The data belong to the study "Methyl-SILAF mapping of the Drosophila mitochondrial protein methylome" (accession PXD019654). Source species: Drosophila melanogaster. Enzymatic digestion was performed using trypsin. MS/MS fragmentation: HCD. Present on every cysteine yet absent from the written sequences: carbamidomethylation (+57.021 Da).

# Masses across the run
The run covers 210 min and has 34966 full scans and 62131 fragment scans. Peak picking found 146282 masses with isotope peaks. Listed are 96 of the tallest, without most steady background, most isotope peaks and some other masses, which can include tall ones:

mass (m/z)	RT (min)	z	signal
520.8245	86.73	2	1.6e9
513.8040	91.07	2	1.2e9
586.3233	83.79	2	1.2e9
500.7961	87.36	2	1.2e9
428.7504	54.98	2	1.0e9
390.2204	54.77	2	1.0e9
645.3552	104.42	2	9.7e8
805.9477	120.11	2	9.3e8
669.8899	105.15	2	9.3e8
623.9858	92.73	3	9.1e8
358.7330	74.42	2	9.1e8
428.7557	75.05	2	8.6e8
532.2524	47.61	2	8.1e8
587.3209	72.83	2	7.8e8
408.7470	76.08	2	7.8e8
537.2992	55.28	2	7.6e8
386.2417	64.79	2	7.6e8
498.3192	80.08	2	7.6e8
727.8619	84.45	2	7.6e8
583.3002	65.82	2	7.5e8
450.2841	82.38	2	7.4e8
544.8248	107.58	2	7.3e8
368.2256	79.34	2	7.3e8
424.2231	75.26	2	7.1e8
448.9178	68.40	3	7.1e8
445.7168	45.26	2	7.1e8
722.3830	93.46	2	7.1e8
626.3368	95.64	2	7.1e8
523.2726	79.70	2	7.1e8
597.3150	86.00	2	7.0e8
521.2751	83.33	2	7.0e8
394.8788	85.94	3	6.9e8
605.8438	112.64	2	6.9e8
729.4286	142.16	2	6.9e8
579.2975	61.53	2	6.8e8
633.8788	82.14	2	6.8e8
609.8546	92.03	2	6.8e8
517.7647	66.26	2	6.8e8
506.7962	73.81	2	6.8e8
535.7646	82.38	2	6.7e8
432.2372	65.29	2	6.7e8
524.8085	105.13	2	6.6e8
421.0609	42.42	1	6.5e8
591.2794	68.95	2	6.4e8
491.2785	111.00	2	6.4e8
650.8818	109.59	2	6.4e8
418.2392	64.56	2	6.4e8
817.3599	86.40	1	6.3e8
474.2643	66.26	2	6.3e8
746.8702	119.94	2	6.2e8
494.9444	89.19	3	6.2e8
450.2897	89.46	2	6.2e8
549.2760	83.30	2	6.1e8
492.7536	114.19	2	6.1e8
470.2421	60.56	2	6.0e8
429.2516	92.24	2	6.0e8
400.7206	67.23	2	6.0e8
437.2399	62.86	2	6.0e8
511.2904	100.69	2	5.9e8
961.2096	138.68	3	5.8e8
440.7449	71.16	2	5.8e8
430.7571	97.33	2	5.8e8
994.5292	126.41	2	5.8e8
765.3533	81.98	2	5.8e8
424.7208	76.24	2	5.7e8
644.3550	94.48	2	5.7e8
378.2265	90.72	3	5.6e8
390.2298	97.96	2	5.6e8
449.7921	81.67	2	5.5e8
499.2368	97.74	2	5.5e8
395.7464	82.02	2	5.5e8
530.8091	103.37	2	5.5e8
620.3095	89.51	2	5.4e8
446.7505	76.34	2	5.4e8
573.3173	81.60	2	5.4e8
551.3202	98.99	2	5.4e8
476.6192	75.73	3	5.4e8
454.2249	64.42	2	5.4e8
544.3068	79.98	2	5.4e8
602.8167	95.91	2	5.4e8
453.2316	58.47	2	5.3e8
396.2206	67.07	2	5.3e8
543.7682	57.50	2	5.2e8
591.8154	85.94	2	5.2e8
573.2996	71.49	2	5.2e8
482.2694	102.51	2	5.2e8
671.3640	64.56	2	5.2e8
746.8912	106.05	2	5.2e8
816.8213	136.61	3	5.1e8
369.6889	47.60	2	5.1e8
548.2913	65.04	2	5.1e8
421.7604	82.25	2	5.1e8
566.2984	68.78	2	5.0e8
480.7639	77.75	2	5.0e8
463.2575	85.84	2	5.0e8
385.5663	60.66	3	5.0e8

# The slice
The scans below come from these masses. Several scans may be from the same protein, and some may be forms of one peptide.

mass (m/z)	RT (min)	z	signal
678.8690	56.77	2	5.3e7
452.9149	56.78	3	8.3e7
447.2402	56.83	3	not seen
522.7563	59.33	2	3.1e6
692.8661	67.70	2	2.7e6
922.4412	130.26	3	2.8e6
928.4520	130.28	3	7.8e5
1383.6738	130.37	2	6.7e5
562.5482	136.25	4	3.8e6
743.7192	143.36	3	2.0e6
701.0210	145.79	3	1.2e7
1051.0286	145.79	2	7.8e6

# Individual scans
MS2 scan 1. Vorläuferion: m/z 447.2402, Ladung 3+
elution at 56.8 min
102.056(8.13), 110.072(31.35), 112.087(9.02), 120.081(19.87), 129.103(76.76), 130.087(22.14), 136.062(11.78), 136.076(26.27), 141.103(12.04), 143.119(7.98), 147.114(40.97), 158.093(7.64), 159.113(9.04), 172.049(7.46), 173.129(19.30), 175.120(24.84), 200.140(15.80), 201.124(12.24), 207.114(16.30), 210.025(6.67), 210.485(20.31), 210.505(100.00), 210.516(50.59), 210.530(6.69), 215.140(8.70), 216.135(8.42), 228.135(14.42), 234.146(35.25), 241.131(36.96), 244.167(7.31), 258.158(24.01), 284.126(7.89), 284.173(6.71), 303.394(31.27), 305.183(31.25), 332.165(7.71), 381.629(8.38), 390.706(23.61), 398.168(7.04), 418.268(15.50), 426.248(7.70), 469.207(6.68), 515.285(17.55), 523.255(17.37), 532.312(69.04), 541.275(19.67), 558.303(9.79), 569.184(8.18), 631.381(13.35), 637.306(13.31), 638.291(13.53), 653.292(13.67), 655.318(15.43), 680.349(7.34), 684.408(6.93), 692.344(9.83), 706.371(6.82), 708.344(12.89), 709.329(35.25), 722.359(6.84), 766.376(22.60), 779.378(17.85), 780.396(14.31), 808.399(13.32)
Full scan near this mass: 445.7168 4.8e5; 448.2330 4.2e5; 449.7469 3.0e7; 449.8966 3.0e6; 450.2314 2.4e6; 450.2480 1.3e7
First choice: TRPADN[Ammonia-loss]AVNLASK (70%)
Annotation:
102.056(8.13) (?), 110.072(31.35) (?), 112.087(9.02) (imm(R-NH3)), 120.081(19.87) (?), 129.103(76.76) (y(1)-H2O+), 130.087(22.14) (y(1)-NH3+), 136.062(11.78) (?), 136.076(26.27) (?), 141.103(12.04) (?), 143.119(7.98) (?), 147.114(40.97) (y(1)+), 158.093(7.64) (?), 159.113(9.04) (?), 172.049(7.46) (?), 173.129(19.30) (?), 175.120(24.84) (?), 200.140(15.80) (?), 201.124(12.24) (y(4)-NH3++), 207.114(16.30) (?), 210.025(6.67) (?), 210.485(20.31) (?), 210.505(100.00) (?), 210.516(50.59) (?), 210.530(6.69) (?), 215.140(8.70) (?), 216.135(8.42) (y(2)-H2O+), 228.135(14.42) (?), 234.146(35.25) (y(2)+), 241.131(36.96) (b(2)-NH3+), 244.167(7.31) (?), 258.158(24.01) (b(2)+), 284.126(7.89) (internal-PAD), 284.173(6.71) (?), 303.394(31.27) (?), 305.183(31.25) (y(3)+), 332.165(7.71) (?), 381.629(8.38) (?), 390.706(23.61) (?), 398.168(7.04) (?), 418.268(15.50) (y(4)+), 426.248(7.70) (b(4)+), 469.207(6.68) (?), 515.285(17.55) (y(5)-NH3+), 523.255(17.37) (?), 532.312(69.04) (y(5)+), 541.275(19.67) (b(5)+), 558.303(9.79) (?), 569.184(8.18) (?), 631.381(13.35) (y(6)+), 637.306(13.31) (?), 638.291(13.53) (b(6)+), 653.292(13.67) (?), 655.318(15.43) (?), 680.349(7.34) (?), 684.408(6.93) (y(7)-H2O+), 692.344(9.83) (?), 706.371(6.82) (?), 708.344(12.89) (?), 709.329(35.25) (b(7)+), 722.359(6.84) (?), 766.376(22.60) (?), 779.378(17.85) (?), 780.396(14.31) (?), 808.399(13.32) (b(8)+)

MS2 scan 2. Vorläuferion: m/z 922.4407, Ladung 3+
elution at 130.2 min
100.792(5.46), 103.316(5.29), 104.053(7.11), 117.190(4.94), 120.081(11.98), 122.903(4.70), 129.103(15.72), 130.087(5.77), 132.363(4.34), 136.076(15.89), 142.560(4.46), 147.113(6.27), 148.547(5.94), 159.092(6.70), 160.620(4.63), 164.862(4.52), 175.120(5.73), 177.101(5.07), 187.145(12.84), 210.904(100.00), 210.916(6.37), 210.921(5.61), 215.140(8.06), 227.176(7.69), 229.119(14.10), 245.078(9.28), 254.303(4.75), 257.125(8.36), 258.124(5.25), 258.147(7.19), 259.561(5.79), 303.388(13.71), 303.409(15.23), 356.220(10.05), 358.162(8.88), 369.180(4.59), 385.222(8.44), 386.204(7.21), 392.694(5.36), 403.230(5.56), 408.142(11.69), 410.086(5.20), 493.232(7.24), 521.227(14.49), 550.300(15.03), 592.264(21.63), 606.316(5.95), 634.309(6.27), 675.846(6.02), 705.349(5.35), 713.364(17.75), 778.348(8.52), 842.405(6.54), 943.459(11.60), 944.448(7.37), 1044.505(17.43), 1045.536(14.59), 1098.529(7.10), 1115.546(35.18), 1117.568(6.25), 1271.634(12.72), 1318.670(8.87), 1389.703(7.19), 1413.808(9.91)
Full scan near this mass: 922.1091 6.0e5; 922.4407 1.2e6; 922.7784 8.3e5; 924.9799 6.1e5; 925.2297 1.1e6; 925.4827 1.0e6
First choice: IDEYLAWQQTNMGVATTEYFQQK via the M+1 peak (95%)
Annotation:
100.792(5.46) (?), 103.316(5.29) (?), 104.053(7.11) (imm(M)), 117.190(4.94) (?), 120.081(11.98) (imm(F)), 122.903(4.70) (?), 129.103(15.72) (y(1)-H2O+), 130.087(5.77) (y(1)-NH3+), 132.363(4.34) (?), 136.076(15.89) (imm(Y)), 142.560(4.46) (?), 147.113(6.27) (y(1)+), 148.547(5.94) (?), 159.092(6.70) (imm(W)), 160.620(4.63) (?), 164.862(4.52) (?), 175.120(5.73) (?), 177.101(5.07) (?), 187.145(12.84) (?), 210.904(100.00) (?), 210.916(6.37) (?), 210.921(5.61) (?), 215.140(8.06) (?), 227.176(7.69) (?), 229.119(14.10) (b(2)+), 245.078(9.28) (?), 254.303(4.75) (?), 257.125(8.36) (?), 258.124(5.25) (?), 258.147(7.19) (y(2)-NH3+), 259.561(5.79) (?), 303.388(13.71) (?), 303.409(15.23) (?), 356.220(10.05) (?), 358.162(8.88) (b(3)+), 369.180(4.59) (?), 385.222(8.44) (y(3)-H2O+), 386.204(7.21) (y(3)-NH3+), 392.694(5.36) (?), 403.230(5.56) (y(3)+), 408.142(11.69) (internal-DEY), 410.086(5.20) (?), 493.232(7.24) (a(4)+), 521.227(14.49) (b(4)+), 550.300(15.03) (y(4)+), 592.264(21.63) (?), 606.316(5.95) (a(5)+), 634.309(6.27) (b(5)+), 675.846(6.02) (?), 705.349(5.35) (b(6)+), 713.364(17.75) (y(5)+), 778.348(8.52) (?), 842.405(6.54) (y(6)+), 943.459(11.60) (y(7)+), 944.448(7.37) (?), 1044.505(17.43) (y(8)+), 1045.536(14.59) (?), 1098.529(7.10) (?), 1115.546(35.18) (y(9)+), 1117.568(6.25) (?), 1271.634(12.72) (y(11)+), 1318.670(8.87) (?), 1389.703(7.19) (?), 1413.808(9.91) (?)

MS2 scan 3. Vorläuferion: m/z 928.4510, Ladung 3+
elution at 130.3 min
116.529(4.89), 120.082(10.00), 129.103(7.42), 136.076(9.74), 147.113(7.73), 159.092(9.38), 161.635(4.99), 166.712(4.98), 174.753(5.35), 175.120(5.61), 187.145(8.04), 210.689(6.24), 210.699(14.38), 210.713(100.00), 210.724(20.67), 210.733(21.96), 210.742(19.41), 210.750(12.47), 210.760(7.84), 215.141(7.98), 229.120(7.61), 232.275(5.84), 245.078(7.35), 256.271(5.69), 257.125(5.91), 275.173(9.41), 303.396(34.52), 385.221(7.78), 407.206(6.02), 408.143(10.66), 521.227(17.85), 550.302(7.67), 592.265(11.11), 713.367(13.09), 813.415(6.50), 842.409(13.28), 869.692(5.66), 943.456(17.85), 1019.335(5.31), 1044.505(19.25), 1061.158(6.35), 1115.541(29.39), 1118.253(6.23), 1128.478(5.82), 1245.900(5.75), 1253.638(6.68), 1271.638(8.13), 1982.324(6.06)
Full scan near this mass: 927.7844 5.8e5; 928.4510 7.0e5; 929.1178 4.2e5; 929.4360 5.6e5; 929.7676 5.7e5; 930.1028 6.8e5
First choice: IDEYLAWQQTNM[Oxidation]GVATTEYFQQK via the M+3 peak (65%); or IDEYLAW[Oxidation]QQTNMGVATTEYFQQK via the M+3 peak (20%)
The site of the modification is ambiguous.
Annotation for the leading candidate:
116.529(4.89) (?), 120.082(10.00) (imm(F)), 129.103(7.42) (y(1)-H2O+), 136.076(9.74) (imm(Y)), 147.113(7.73) (y(1)+), 159.092(9.38) (imm(W)), 161.635(4.99) (?), 166.712(4.98) (?), 174.753(5.35) (?), 175.120(5.61) (?), 187.145(8.04) (?), 210.689(6.24) (?), 210.699(14.38) (?), 210.713(100.00) (?), 210.724(20.67) (?), 210.733(21.96) (?), 210.742(19.41) (?), 210.750(12.47) (?), 210.760(7.84) (?), 215.141(7.98) (?), 229.120(7.61) (b(2)+), 232.275(5.84) (?), 245.078(7.35) (?), 256.271(5.69) (?), 257.125(5.91) (?), 275.173(9.41) (y(2)+), 303.396(34.52) (?), 385.221(7.78) (y(3)-H2O+), 407.206(6.02) (?), 408.143(10.66) (internal-DEY), 521.227(17.85) (b(4)+), 550.302(7.67) (y(4)+), 592.265(11.11) (?), 713.367(13.09) (y(5)+), 813.415(6.50) (?), 842.409(13.28) (y(6)+), 869.692(5.66) (?), 943.456(17.85) (y(7)+), 1019.335(5.31) (?), 1044.505(19.25) (y(8)+), 1061.158(6.35) (?), 1115.541(29.39) (y(9)+), 1118.253(6.23) (?), 1128.478(5.82) (?), 1245.900(5.75) (?), 1253.638(6.68) (?), 1271.638(8.13) (y(11)+), 1982.324(6.06) (?)

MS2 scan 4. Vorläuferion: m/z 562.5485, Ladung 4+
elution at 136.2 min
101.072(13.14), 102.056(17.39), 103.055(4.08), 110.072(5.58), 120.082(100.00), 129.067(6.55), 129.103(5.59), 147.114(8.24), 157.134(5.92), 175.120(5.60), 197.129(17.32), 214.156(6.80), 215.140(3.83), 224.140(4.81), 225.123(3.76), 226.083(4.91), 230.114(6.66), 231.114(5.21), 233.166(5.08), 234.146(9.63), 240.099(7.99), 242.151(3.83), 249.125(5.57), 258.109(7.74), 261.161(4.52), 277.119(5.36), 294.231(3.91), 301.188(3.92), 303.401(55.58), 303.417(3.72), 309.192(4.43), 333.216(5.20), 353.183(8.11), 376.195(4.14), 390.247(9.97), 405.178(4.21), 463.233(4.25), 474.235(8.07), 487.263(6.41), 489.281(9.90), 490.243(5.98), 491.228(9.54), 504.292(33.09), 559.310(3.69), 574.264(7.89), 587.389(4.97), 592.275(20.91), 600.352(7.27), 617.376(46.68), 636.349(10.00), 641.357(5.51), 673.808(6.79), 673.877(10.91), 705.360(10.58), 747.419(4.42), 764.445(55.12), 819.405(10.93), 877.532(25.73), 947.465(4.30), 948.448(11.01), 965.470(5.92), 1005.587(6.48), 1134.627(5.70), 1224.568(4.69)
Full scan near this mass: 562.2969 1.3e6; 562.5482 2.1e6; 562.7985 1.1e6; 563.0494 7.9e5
First choice: QLEHTLNEFEQLFLNSRK via the M+1 peak (99%)
Annotation:
101.072(13.14) (a(1)+), 102.056(17.39) (imm(E)), 103.055(4.08) (?), 110.072(5.58) (imm(H)), 120.082(100.00) (imm(F)), 129.067(6.55) (?), 129.103(5.59) (y(1)-H2O+), 147.114(8.24) (y(1)+), 157.134(5.92) (?), 175.120(5.60) (?), 197.129(17.32) (internal-TL-H2O), 214.156(6.80) (a(2)+), 215.140(3.83) (internal-TL), 224.140(4.81) (b(2)-H2O+), 225.123(3.76) (b(2)-NH3+), 226.083(4.91) (?), 230.114(6.66) (internal-EQ-CO), 231.114(5.21) (?), 233.166(5.08) (internal-LF-CO), 234.146(9.63) (?), 240.099(7.99) (internal-EQ-H2O), 242.151(3.83) (b(2)+), 249.125(5.57) (internal-EF-CO), 258.109(7.74) (internal-EQ), 261.161(4.52) (internal-LF), 277.119(5.36) (internal-EF), 294.231(3.91) (?), 301.188(3.92) (?), 303.401(55.58) (?), 303.417(3.72) (?), 309.192(4.43) (y(5)++), 333.216(5.20) (?), 353.183(8.11) (b(3)-H2O+), 376.195(4.14) (?), 390.247(9.97) (y(3)+), 405.178(4.21) (internal-FEQ), 463.233(4.25) (?), 474.235(8.07) (b(8)-H2O++), 487.263(6.41) (y(4)-NH3+), 489.281(9.90) (?), 490.243(5.98) (b(4)-H2O+), 491.228(9.54) (b(4)-NH3+), 504.292(33.09) (y(4)+), 559.310(3.69) (y(9)-NH3++), 574.264(7.89) (?), 587.389(4.97) (?), 592.275(20.91) (b(5)-NH3+), 600.352(7.27) (y(5)-NH3+), 617.376(46.68) (y(5)+), 636.349(10.00) (?), 641.357(5.51) (y(10)++), 673.808(6.79) (?), 673.877(10.91) (?), 705.360(10.58) (b(6)-NH3+), 747.419(4.42) (y(6)-NH3+), 764.445(55.12) (y(6)+), 819.405(10.93) (b(7)-NH3+), 877.532(25.73) (y(7)+), 947.465(4.30) (b(8)-H2O+), 948.448(11.01) (b(8)-NH3+), 965.470(5.92) (b(8)+), 1005.587(6.48) (y(8)+), 1134.627(5.70) (y(9)+), 1224.568(4.69) (b(10)-NH3+)

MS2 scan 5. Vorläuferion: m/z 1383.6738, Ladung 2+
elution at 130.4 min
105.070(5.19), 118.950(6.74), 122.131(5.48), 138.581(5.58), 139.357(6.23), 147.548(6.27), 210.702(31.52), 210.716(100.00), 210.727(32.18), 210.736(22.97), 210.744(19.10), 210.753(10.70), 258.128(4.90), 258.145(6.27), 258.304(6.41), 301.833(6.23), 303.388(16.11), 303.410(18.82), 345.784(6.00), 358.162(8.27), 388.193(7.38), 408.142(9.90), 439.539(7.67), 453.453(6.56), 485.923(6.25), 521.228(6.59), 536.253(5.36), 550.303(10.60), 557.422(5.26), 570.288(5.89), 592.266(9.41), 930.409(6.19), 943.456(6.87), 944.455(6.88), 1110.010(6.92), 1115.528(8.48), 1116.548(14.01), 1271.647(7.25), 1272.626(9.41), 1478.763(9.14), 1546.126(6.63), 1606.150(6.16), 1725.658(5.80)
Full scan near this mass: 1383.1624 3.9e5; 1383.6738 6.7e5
First choice: IDEYLAWQQTNMGVATTEYFQQK via the M+2 peak (80%)
Annotation:
105.070(5.19) (?), 118.950(6.74) (?), 122.131(5.48) (?), 138.581(5.58) (?), 139.357(6.23) (?), 147.548(6.27) (?), 210.702(31.52) (?), 210.716(100.00) (?), 210.727(32.18) (?), 210.736(22.97) (?), 210.744(19.10) (?), 210.753(10.70) (?), 258.128(4.90) (?), 258.145(6.27) (y(2)-NH3+), 258.304(6.41) (?), 301.833(6.23) (?), 303.388(16.11) (?), 303.410(18.82) (?), 345.784(6.00) (?), 358.162(8.27) (b(3)+), 388.193(7.38) (?), 408.142(9.90) (?), 439.539(7.67) (?), 453.453(6.56) (?), 485.923(6.25) (?), 521.228(6.59) (b(4)+), 536.253(5.36) (?), 550.303(10.60) (y(4)+), 557.422(5.26) (?), 570.288(5.89) (?), 592.266(9.41) (?), 930.409(6.19) (?), 943.456(6.87) (y(7)+), 944.455(6.88) (y(7)+ isotope), 1110.010(6.92) (?), 1115.528(8.48) (y(9)+), 1116.548(14.01) (?), 1271.647(7.25) (y(11)+), 1272.626(9.41) (?), 1478.763(9.14) (?), 1546.126(6.63) (?), 1606.150(6.16) (?), 1725.658(5.80) (?)

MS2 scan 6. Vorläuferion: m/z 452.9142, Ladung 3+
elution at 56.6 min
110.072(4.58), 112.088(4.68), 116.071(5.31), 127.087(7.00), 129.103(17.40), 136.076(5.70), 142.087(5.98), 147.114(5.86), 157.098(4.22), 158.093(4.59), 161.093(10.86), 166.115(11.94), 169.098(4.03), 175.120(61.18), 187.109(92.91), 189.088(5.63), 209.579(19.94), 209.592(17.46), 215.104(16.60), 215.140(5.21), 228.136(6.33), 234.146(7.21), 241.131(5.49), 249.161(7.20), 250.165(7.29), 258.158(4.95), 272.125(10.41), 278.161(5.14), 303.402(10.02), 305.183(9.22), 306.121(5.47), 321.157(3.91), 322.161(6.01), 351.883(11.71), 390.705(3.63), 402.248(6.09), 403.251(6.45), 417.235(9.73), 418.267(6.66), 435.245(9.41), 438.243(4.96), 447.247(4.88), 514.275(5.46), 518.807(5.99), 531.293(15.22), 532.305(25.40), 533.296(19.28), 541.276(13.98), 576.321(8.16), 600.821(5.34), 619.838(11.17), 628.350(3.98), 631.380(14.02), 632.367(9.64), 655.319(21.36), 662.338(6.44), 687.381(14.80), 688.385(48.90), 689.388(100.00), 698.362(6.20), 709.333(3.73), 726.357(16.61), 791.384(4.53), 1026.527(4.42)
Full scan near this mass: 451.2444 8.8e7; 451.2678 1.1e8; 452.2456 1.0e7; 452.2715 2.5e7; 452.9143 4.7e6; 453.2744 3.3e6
First choice: TRPADNAVNLASK (99%)
Annotation:
110.072(4.58) (?), 112.088(4.68) (imm(R-NH3)), 116.071(5.31) (?), 127.087(7.00) (?), 129.103(17.40) (y(1)-H2O+), 136.076(5.70) (?), 142.087(5.98) (?), 147.114(5.86) (y(1)+), 157.098(4.22) (?), 158.093(4.59) (?), 161.093(10.86) (?), 166.115(11.94) (?), 169.098(4.03) (?), 175.120(61.18) (?), 187.109(92.91) (?), 189.088(5.63) (?), 209.579(19.94) (?), 209.592(17.46) (?), 215.104(16.60) (?), 215.140(5.21) (?), 228.136(6.33) (?), 234.146(7.21) (y(2)+), 241.131(5.49) (b(2)-NH3+), 249.161(7.20) (?), 250.165(7.29) (?), 258.158(4.95) (b(2)+), 272.125(10.41) (?), 278.161(5.14) (?), 303.402(10.02) (?), 305.183(9.22) (y(3)+), 306.121(5.47) (?), 321.157(3.91) (?), 322.161(6.01) (?), 351.883(11.71) (?), 390.705(3.63) (?), 402.248(6.09) (?), 403.251(6.45) (?), 417.235(9.73) (?), 418.267(6.66) (y(4)+), 435.245(9.41) (?), 438.243(4.96) (?), 447.247(4.88) (?), 514.275(5.46) (?), 518.807(5.99) (?), 531.293(15.22) (?), 532.305(25.40) (?), 533.296(19.28) (?), 541.276(13.98) (b(5)+), 576.321(8.16) (?), 600.821(5.34) (?), 619.838(11.17) (?), 628.350(3.98) (y(12)++), 631.380(14.02) (y(6)+), 632.367(9.64) (?), 655.319(21.36) (b(6)+), 662.338(6.44) (?), 687.381(14.80) (?), 688.385(48.90) (?), 689.388(100.00) (?), 698.362(6.20) (a(7)+), 709.333(3.73) (b(7)-NH3+), 726.357(16.61) (b(7)+), 791.384(4.53) (?), 1026.527(4.42) (?)

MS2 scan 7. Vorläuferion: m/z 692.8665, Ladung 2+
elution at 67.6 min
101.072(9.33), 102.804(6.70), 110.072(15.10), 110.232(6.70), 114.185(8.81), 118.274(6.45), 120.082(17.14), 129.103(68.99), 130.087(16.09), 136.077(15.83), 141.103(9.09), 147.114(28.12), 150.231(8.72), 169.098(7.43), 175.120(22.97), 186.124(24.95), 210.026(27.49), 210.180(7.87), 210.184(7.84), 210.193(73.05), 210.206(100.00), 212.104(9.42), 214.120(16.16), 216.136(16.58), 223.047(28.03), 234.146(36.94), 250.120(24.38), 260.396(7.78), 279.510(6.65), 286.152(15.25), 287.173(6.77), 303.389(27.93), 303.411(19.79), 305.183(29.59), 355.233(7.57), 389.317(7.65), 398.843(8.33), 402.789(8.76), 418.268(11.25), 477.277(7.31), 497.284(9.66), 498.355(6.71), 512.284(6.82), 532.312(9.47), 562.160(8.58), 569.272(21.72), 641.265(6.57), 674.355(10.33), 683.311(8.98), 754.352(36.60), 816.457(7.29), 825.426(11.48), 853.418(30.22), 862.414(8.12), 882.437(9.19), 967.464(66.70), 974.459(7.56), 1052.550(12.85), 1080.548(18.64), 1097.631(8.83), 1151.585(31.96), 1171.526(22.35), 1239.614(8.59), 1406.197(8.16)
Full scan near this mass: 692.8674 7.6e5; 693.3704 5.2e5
Against scan 6, this peptide measures about 28.00 Da heavier. Shared peaks include scan 6's y(1)+, y(2)+, y(3)+ and y(4)+. Shifted by that mass: scan 6's b(2)+ to 286.152, b(5)+ to 569.272, b(6)+ to 683.311, b(7)+ to 754.352.
First choice: [Formyl]-TRPADNAVNLASK (80%)
Annotation:
101.072(9.33) (?), 102.804(6.70) (?), 110.072(15.10) (?), 110.232(6.70) (?), 114.185(8.81) (?), 118.274(6.45) (?), 120.082(17.14) (?), 129.103(68.99) (y(1)-H2O+), 130.087(16.09) (y(1)-NH3+), 136.077(15.83) (?), 141.103(9.09) (?), 147.114(28.12) (y(1)+), 150.231(8.72) (?), 169.098(7.43) (?), 175.120(22.97) (?), 186.124(24.95) (?), 210.026(27.49) (?), 210.180(7.87) (?), 210.184(7.84) (?), 210.193(73.05) (?), 210.206(100.00) (?), 212.104(9.42) (?), 214.120(16.16) (?), 216.136(16.58) (y(2)-H2O+), 223.047(28.03) (?), 234.146(36.94) (y(2)+), 250.120(24.38) (?), 260.396(7.78) (?), 279.510(6.65) (?), 286.152(15.25) (b(2)+), 287.173(6.77) (y(3)-H2O+), 303.389(27.93) (?), 303.411(19.79) (?), 305.183(29.59) (y(3)+), 355.233(7.57) (?), 389.317(7.65) (?), 398.843(8.33) (?), 402.789(8.76) (?), 418.268(11.25) (y(4)+), 477.277(7.31) (?), 497.284(9.66) (?), 498.355(6.71) (?), 512.284(6.82) (?), 532.312(9.47) (y(5)+), 562.160(8.58) (?), 569.272(21.72) (b(5)+), 641.265(6.57) (?), 674.355(10.33) (?), 683.311(8.98) (b(6)+), 754.352(36.60) (b(7)+), 816.457(7.29) (y(8)+), 825.426(11.48) (a(8)+), 853.418(30.22) (b(8)+), 862.414(8.12) (?), 882.437(9.19) (?), 967.464(66.70) (b(9)+), 974.459(7.56) (?), 1052.550(12.85) (a(10)+), 1080.548(18.64) (b(10)+), 1097.631(8.83) (?), 1151.585(31.96) (b(11)+), 1171.526(22.35) (?), 1239.614(8.59) (?), 1406.197(8.16) (?)

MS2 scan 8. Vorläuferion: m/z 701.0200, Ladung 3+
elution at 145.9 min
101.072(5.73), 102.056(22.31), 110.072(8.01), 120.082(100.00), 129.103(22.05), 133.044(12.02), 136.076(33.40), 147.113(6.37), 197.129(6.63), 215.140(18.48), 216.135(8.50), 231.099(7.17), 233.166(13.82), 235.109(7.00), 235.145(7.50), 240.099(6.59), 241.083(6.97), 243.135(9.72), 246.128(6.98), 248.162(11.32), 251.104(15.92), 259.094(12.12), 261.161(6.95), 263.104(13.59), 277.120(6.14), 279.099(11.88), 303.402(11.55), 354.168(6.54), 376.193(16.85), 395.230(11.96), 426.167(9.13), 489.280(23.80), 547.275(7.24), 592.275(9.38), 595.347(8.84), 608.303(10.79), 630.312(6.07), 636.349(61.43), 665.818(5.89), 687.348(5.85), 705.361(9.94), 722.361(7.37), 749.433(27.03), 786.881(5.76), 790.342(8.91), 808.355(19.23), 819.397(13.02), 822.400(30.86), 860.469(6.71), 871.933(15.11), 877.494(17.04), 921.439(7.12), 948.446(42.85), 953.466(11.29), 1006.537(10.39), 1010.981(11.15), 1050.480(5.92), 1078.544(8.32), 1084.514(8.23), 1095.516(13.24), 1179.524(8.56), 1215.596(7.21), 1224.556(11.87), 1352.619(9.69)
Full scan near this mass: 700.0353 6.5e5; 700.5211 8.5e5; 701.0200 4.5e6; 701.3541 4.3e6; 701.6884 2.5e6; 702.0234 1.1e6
First choice: [Gln->pyro-Glu]-QLEHTLNEFEQLFLNSR (99%)
Annotation:
101.072(5.73) (imm(Q)), 102.056(22.31) (imm(E)), 110.072(8.01) (imm(H)), 120.082(100.00) (imm(F)), 129.103(22.05) (?), 133.044(12.02) (?), 136.076(33.40) (?), 147.113(6.37) (?), 197.129(6.63) (a(2)+), 215.140(18.48) (internal-TL), 216.135(8.50) (?), 231.099(7.17) (?), 233.166(13.82) (internal-LF-CO), 235.109(7.00) (?), 235.145(7.50) (?), 240.099(6.59) (?), 241.083(6.97) (?), 243.135(9.72) (internal-LE), 246.128(6.98) (?), 248.162(11.32) (?), 251.104(15.92) (?), 259.094(12.12) (?), 261.161(6.95) (internal-LF), 263.104(13.59) (?), 277.120(6.14) (internal-EF), 279.099(11.88) (?), 303.402(11.55) (?), 354.168(6.54) (b(3)+), 376.193(16.85) (y(3)+), 395.230(11.96) (?), 426.167(9.13) (?), 489.280(23.80) (y(4)+), 547.275(7.24) (?), 592.275(9.38) (b(5)+), 595.347(8.84) (?), 608.303(10.79) (?), 630.312(6.07) (?), 636.349(61.43) (y(5)+), 665.818(5.89) (?), 687.348(5.85) (b(6)-H2O+), 705.361(9.94) (b(6)+), 722.361(7.37) (?), 749.433(27.03) (y(6)+), 786.881(5.76) (?), 790.342(8.91) (?), 808.355(19.23) (?), 819.397(13.02) (b(7)+), 822.400(30.86) (?), 860.469(6.71) (y(7)-NH3+), 871.933(15.11) (?), 877.494(17.04) (y(7)+), 921.439(7.12) (?), 948.446(42.85) (b(8)+), 953.466(11.29) (?), 1006.537(10.39) (y(8)+), 1010.981(11.15) (?), 1050.480(5.92) (?), 1078.544(8.32) (?), 1084.514(8.23) (?), 1095.516(13.24) (b(9)+), 1179.524(8.56) (?), 1215.596(7.21) (?), 1224.556(11.87) (b(10)+), 1352.619(9.69) (b(11)+)

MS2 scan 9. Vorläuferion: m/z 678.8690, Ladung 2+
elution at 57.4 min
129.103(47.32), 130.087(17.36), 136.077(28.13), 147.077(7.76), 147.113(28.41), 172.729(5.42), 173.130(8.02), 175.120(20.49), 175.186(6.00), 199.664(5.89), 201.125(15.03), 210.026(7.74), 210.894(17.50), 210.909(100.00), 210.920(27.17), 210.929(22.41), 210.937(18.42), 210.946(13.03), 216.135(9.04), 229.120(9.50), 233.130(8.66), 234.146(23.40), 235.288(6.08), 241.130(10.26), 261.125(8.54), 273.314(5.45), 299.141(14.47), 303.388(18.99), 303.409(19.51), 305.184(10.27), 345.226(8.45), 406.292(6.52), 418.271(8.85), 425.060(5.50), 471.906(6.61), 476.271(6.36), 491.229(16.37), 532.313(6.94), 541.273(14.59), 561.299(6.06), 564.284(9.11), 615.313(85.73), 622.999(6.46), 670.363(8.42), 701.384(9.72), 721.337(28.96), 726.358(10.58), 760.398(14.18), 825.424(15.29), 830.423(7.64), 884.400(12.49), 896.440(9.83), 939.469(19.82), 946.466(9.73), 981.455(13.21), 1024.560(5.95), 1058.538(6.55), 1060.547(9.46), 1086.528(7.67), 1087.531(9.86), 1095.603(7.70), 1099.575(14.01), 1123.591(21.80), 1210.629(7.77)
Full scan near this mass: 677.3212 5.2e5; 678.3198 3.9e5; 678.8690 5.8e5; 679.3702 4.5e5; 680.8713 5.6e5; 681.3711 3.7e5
The same neutral mass as scan 6, in a different charge state. The peaks in common include scan 6's b(5)+, b(7)+, y(1)+, y(2)+, y(3)+ and y(4)+.
First choice: TRPADNAVNLASK (99%)
Annotation:
129.103(47.32) (y(1)-H2O+), 130.087(17.36) (y(1)-NH3+), 136.077(28.13) (?), 147.077(7.76) (?), 147.113(28.41) (y(1)+), 172.729(5.42) (?), 173.130(8.02) (?), 175.120(20.49) (?), 175.186(6.00) (?), 199.664(5.89) (?), 201.125(15.03) (?), 210.026(7.74) (?), 210.894(17.50) (?), 210.909(100.00) (?), 210.920(27.17) (?), 210.929(22.41) (?), 210.937(18.42) (?), 210.946(13.03) (?), 216.135(9.04) (y(2)-H2O+), 229.120(9.50) (?), 233.130(8.66) (?), 234.146(23.40) (y(2)+), 235.288(6.08) (?), 241.130(10.26) (b(2)-NH3+), 261.125(8.54) (?), 273.314(5.45) (?), 299.141(14.47) (?), 303.388(18.99) (?), 303.409(19.51) (?), 305.184(10.27) (y(3)+), 345.226(8.45) (?), 406.292(6.52) (?), 418.271(8.85) (y(4)+), 425.060(5.50) (?), 471.906(6.61) (?), 476.271(6.36) (?), 491.229(16.37) (?), 532.313(6.94) (y(5)+), 541.273(14.59) (b(5)+), 561.299(6.06) (?), 564.284(9.11) (?), 615.313(85.73) (?), 622.999(6.46) (?), 670.363(8.42) (parent-NH3++), 701.384(9.72) (?), 721.337(28.96) (?), 726.358(10.58) (b(7)+), 760.398(14.18) (?), 825.424(15.29) (b(8)+), 830.423(7.64) (?), 884.400(12.49) (?), 896.440(9.83) (?), 939.469(19.82) (b(9)+), 946.466(9.73) (?), 981.455(13.21) (?), 1024.560(5.95) (?), 1058.538(6.55) (?), 1060.547(9.46) (?), 1086.528(7.67) (?), 1087.531(9.86) (?), 1095.603(7.70) (a(11)+), 1099.575(14.01) (y(11)+), 1123.591(21.80) (b(11)+), 1210.629(7.77) (b(12)+)

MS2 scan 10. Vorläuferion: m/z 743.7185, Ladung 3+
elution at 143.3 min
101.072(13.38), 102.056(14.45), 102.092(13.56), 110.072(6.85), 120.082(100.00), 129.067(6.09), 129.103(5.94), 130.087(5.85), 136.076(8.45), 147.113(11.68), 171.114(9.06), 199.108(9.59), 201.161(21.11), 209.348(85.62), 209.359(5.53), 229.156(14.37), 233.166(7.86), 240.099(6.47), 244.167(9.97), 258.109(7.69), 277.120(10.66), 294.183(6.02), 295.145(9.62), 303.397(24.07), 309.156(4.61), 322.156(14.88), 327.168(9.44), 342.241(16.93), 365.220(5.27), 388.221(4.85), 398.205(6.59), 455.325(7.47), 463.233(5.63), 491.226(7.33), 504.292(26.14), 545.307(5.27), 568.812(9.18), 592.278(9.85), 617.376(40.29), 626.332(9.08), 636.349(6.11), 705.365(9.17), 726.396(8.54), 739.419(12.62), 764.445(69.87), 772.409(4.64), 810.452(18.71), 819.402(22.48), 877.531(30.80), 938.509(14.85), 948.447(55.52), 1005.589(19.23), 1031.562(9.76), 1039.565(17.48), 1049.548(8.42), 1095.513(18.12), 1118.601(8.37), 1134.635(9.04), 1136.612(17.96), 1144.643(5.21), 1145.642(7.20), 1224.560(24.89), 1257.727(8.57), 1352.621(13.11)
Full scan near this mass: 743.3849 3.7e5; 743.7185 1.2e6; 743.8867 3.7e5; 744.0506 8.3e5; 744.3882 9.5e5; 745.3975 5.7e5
Relative to scan 8, this peptide measures about 128.10 Da heavier. Shared peaks include that scan's b(5)+, b(6)+, b(7)+, b(8)+, b(9)+, b(10)+ and b(11)+. Moved by the same mass: scan 8's y(3)+ to 504.292 (y(4)+ here), y(4)+ to 617.376 (y(5)+ here), y(5)+ to 764.445 (y(6)+ here), y(6)+ to 877.531 (y(7)+ here), y(7)+ to 1005.589 (y(8)+ here).
First choice: [Gln->pyro-Glu]-QLEHTLNEFEQLFLNSRK (99%)
Annotation:
101.072(13.38) (imm(Q)), 102.056(14.45) (imm(E)), 102.092(13.56) (?), 110.072(6.85) (imm(H)), 120.082(100.00) (imm(F)), 129.067(6.09) (?), 129.103(5.94) (y(1)-H2O+), 130.087(5.85) (y(1)-NH3+), 136.076(8.45) (?), 147.113(11.68) (y(1)+), 171.114(9.06) (?), 199.108(9.59) (?), 201.161(21.11) (?), 209.348(85.62) (?), 209.359(5.53) (?), 229.156(14.37) (?), 233.166(7.86) (?), 240.099(6.47) (internal-EQ-H2O), 244.167(9.97) (?), 258.109(7.69) (internal-EQ), 277.120(10.66) (internal-EF), 294.183(6.02) (?), 295.145(9.62) (?), 303.397(24.07) (?), 309.156(4.61) (?), 322.156(14.88) (?), 327.168(9.44) (?), 342.241(16.93) (?), 365.220(5.27) (?), 388.221(4.85) (?), 398.205(6.59) (?), 455.325(7.47) (?), 463.233(5.63) (a(4)+), 491.226(7.33) (b(4)+), 504.292(26.14) (y(4)+), 545.307(5.27) (?), 568.812(9.18) (?), 592.278(9.85) (b(5)+), 617.376(40.29) (y(5)+), 626.332(9.08) (?), 636.349(6.11) (?), 705.365(9.17) (b(6)+), 726.396(8.54) (?), 739.419(12.62) (?), 764.445(69.87) (y(6)+), 772.409(4.64) (?), 810.452(18.71) (?), 819.402(22.48) (b(7)+), 877.531(30.80) (y(7)+), 938.509(14.85) (?), 948.447(55.52) (b(8)+), 1005.589(19.23) (y(8)+), 1031.562(9.76) (?), 1039.565(17.48) (?), 1049.548(8.42) (?), 1095.513(18.12) (b(9)+), 1118.601(8.37) (?), 1134.635(9.04) (y(9)+), 1136.612(17.96) (?), 1144.643(5.21) (?), 1145.642(7.20) (?), 1224.560(24.89) (b(10)+), 1257.727(8.57) (?), 1352.621(13.11) (b(11)+)

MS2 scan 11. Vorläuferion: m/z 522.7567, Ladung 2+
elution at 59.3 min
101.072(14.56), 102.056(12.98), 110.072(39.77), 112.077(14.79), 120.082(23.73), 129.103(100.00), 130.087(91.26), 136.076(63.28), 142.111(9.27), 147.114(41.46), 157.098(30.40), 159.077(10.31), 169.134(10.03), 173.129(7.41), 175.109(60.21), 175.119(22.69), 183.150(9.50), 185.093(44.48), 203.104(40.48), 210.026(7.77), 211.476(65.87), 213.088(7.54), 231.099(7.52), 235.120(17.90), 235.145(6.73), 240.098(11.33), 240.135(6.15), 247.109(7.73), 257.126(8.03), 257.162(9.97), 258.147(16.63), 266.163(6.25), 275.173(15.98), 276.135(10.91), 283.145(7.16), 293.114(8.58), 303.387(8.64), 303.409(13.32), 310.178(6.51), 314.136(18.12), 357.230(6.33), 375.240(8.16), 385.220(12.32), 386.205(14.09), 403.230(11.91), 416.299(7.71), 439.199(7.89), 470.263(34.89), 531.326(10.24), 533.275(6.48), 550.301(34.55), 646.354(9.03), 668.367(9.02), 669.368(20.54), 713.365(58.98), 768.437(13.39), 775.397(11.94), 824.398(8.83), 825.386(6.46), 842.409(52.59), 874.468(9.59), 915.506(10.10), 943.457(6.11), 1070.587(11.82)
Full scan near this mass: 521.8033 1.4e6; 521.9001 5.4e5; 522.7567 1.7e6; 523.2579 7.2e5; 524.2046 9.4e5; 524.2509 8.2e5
First choice: TTEYFQQK (99%)
Annotation:
101.072(14.56) (imm(Q)), 102.056(12.98) (imm(E)), 110.072(39.77) (?), 112.077(14.79) (?), 120.082(23.73) (imm(F)), 129.103(100.00) (y(1)-H2O+), 130.087(91.26) (y(1)-NH3+), 136.076(63.28) (imm(Y)), 142.111(9.27) (?), 147.114(41.46) (y(1)+), 157.098(30.40) (?), 159.077(10.31) (?), 169.134(10.03) (?), 173.129(7.41) (?), 175.109(60.21) (a(2)+), 175.119(22.69) (?), 183.150(9.50) (?), 185.093(44.48) (b(2)-H2O+), 203.104(40.48) (b(2)+), 210.026(7.77) (?), 211.476(65.87) (?), 213.088(7.54) (internal-TE-H2O), 231.099(7.52) (internal-TE), 235.120(17.90) (?), 235.145(6.73) (?), 240.098(11.33) (?), 240.135(6.15) (?), 247.109(7.73) (?), 257.126(8.03) (internal-QQ), 257.162(9.97) (y(2)-H2O+), 258.147(16.63) (y(2)-NH3+), 266.163(6.25) (?), 275.173(15.98) (y(2)+), 276.135(10.91) (internal-FQ), 283.145(7.16) (?), 293.114(8.58) (internal-EY), 303.387(8.64) (?), 303.409(13.32) (?), 310.178(6.51) (?), 314.136(18.12) (b(3)-H2O+), 357.230(6.33) (?), 375.240(8.16) (?), 385.220(12.32) (y(3)-H2O+), 386.205(14.09) (y(3)-NH3+), 403.230(11.91) (y(3)+), 416.299(7.71) (?), 439.199(7.89) (internal-YFQ), 470.263(34.89) (?), 531.326(10.24) (?), 533.275(6.48) (y(4)-NH3+), 550.301(34.55) (y(4)+), 646.354(9.03) (?), 668.367(9.02) (?), 669.368(20.54) (?), 713.365(58.98) (y(5)+), 768.437(13.39) (?), 775.397(11.94) (?), 824.398(8.83) (y(6)-H2O+), 825.386(6.46) (y(6)-NH3+), 842.409(52.59) (y(6)+), 874.468(9.59) (?), 915.506(10.10) (?), 943.457(6.11) (y(7)+), 1070.587(11.82) (?)

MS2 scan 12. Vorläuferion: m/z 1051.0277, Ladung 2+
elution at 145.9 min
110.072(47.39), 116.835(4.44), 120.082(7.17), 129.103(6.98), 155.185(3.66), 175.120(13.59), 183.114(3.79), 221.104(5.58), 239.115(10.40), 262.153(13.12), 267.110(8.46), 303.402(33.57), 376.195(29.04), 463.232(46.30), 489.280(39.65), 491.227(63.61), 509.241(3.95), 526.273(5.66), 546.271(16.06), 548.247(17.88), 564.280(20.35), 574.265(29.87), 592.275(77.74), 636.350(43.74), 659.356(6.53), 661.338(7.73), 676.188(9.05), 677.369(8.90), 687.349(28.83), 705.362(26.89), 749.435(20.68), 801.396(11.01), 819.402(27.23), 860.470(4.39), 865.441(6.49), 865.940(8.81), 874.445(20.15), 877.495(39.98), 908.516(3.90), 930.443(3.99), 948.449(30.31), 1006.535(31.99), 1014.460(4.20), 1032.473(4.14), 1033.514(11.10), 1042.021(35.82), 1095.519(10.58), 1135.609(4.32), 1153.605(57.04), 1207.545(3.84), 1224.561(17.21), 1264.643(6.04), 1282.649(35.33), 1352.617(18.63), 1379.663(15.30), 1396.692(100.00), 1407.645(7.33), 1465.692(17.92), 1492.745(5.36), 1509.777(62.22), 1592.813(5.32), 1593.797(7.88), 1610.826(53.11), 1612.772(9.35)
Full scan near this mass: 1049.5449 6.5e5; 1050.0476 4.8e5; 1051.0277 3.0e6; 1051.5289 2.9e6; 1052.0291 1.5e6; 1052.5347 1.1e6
Same neutral mass as scan 8, in a different charge state and at about the same time. Recurring here: that scan's b(10)+, b(11)+, y(3)+, y(4)+, y(5)+, y(6)+, y(7)+ and y(8)+.
First choice: [Gln->pyro-Glu]-QLEHTLNEFEQLFLNSR (99%)
Annotation:
110.072(47.39) (imm(H)), 116.835(4.44) (?), 120.082(7.17) (imm(F)), 129.103(6.98) (?), 155.185(3.66) (?), 175.120(13.59) (y(1)+), 183.114(3.79) (?), 221.104(5.58) (internal-HT-H2O), 239.115(10.40) (internal-HT), 262.153(13.12) (y(2)+), 267.110(8.46) (internal-EH), 303.402(33.57) (?), 376.195(29.04) (y(3)+), 463.232(46.30) (a(4)+), 489.280(39.65) (y(4)+), 491.227(63.61) (b(4)+), 509.241(3.95) (?), 526.273(5.66) (?), 546.271(16.06) (?), 548.247(17.88) (?), 564.280(20.35) (a(5)+), 574.265(29.87) (b(5)-H2O+), 592.275(77.74) (b(5)+), 636.350(43.74) (y(5)+), 659.356(6.53) (?), 661.338(7.73) (?), 676.188(9.05) (?), 677.369(8.90) (a(6)+), 687.349(28.83) (b(6)-H2O+), 705.362(26.89) (b(6)+), 749.435(20.68) (y(6)+), 801.396(11.01) (b(7)-H2O+), 819.402(27.23) (b(7)+), 860.470(4.39) (y(7)-NH3+), 865.441(6.49) (y(14)-H2O++), 865.940(8.81) (y(14)-NH3++), 874.445(20.15) (y(14)++), 877.495(39.98) (y(7)+), 908.516(3.90) (?), 930.443(3.99) (b(8)-H2O+), 948.449(30.31) (b(8)+), 1006.535(31.99) (y(8)+), 1014.460(4.20) (?), 1032.473(4.14) (?), 1033.514(11.10) (?), 1042.021(35.82) (parent-H2O++), 1095.519(10.58) (b(9)+), 1135.609(4.32) (?), 1153.605(57.04) (y(9)+), 1207.545(3.84) (?), 1224.561(17.21) (b(10)+), 1264.643(6.04) (y(10)-H2O+), 1282.649(35.33) (y(10)+), 1352.617(18.63) (b(11)+), 1379.663(15.30) (y(11)-NH3+), 1396.692(100.00) (y(11)+), 1407.645(7.33) (?), 1465.692(17.92) (b(12)+), 1492.745(5.36) (y(12)-NH3+), 1509.777(62.22) (y(12)+), 1592.813(5.32) (y(13)-H2O+), 1593.797(7.88) (y(13)-NH3+), 1610.826(53.11) (y(13)+), 1612.772(9.35) (b(13)+)

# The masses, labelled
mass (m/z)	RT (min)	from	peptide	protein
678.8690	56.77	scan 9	TRPADNAVNLASK	GstT4
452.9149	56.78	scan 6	TRPADNAVNLASK	GstT4
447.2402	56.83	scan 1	TRPADN[Ammonia-loss]AVNLASK (uncertain)	GstT4, if the peptide is right
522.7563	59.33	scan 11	TTEYFQQK	GstT4
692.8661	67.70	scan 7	[Formyl]-TRPADNAVNLASK (uncertain)	GstT4, if the peptide is right
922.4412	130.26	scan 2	IDEYLAWQQTNMGVATTEYFQQK via the M+1 peak	GstT4
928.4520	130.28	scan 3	IDEYLAWQQTNM[Oxidation]GVATTEYFQQK via the M+3 peak (site uncertain)	GstT4
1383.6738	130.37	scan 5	IDEYLAWQQTNMGVATTEYFQQK via the M+2 peak (uncertain)	GstT4, if the peptide is right
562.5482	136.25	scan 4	QLEHTLNEFEQLFLNSRK via the M+1 peak	GstT4
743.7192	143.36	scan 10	[Gln->pyro-Glu]-QLEHTLNEFEQLFLNSRK	GstT4
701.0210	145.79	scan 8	[Gln->pyro-Glu]-QLEHTLNEFEQLFLNSR	GstT4
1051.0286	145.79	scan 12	[Gln->pyro-Glu]-QLEHTLNEFEQLFLNSR	GstT4

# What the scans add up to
- Scans 2, 3, 4, 6, 8, 9, 10, 11 and 12: 5 peptides of GH16740p (GstT4, Q8MRM0). These scans cover residues 98-120 and 129-159 of its 237 residues. Scans 1, 5 and 7 may belong here too.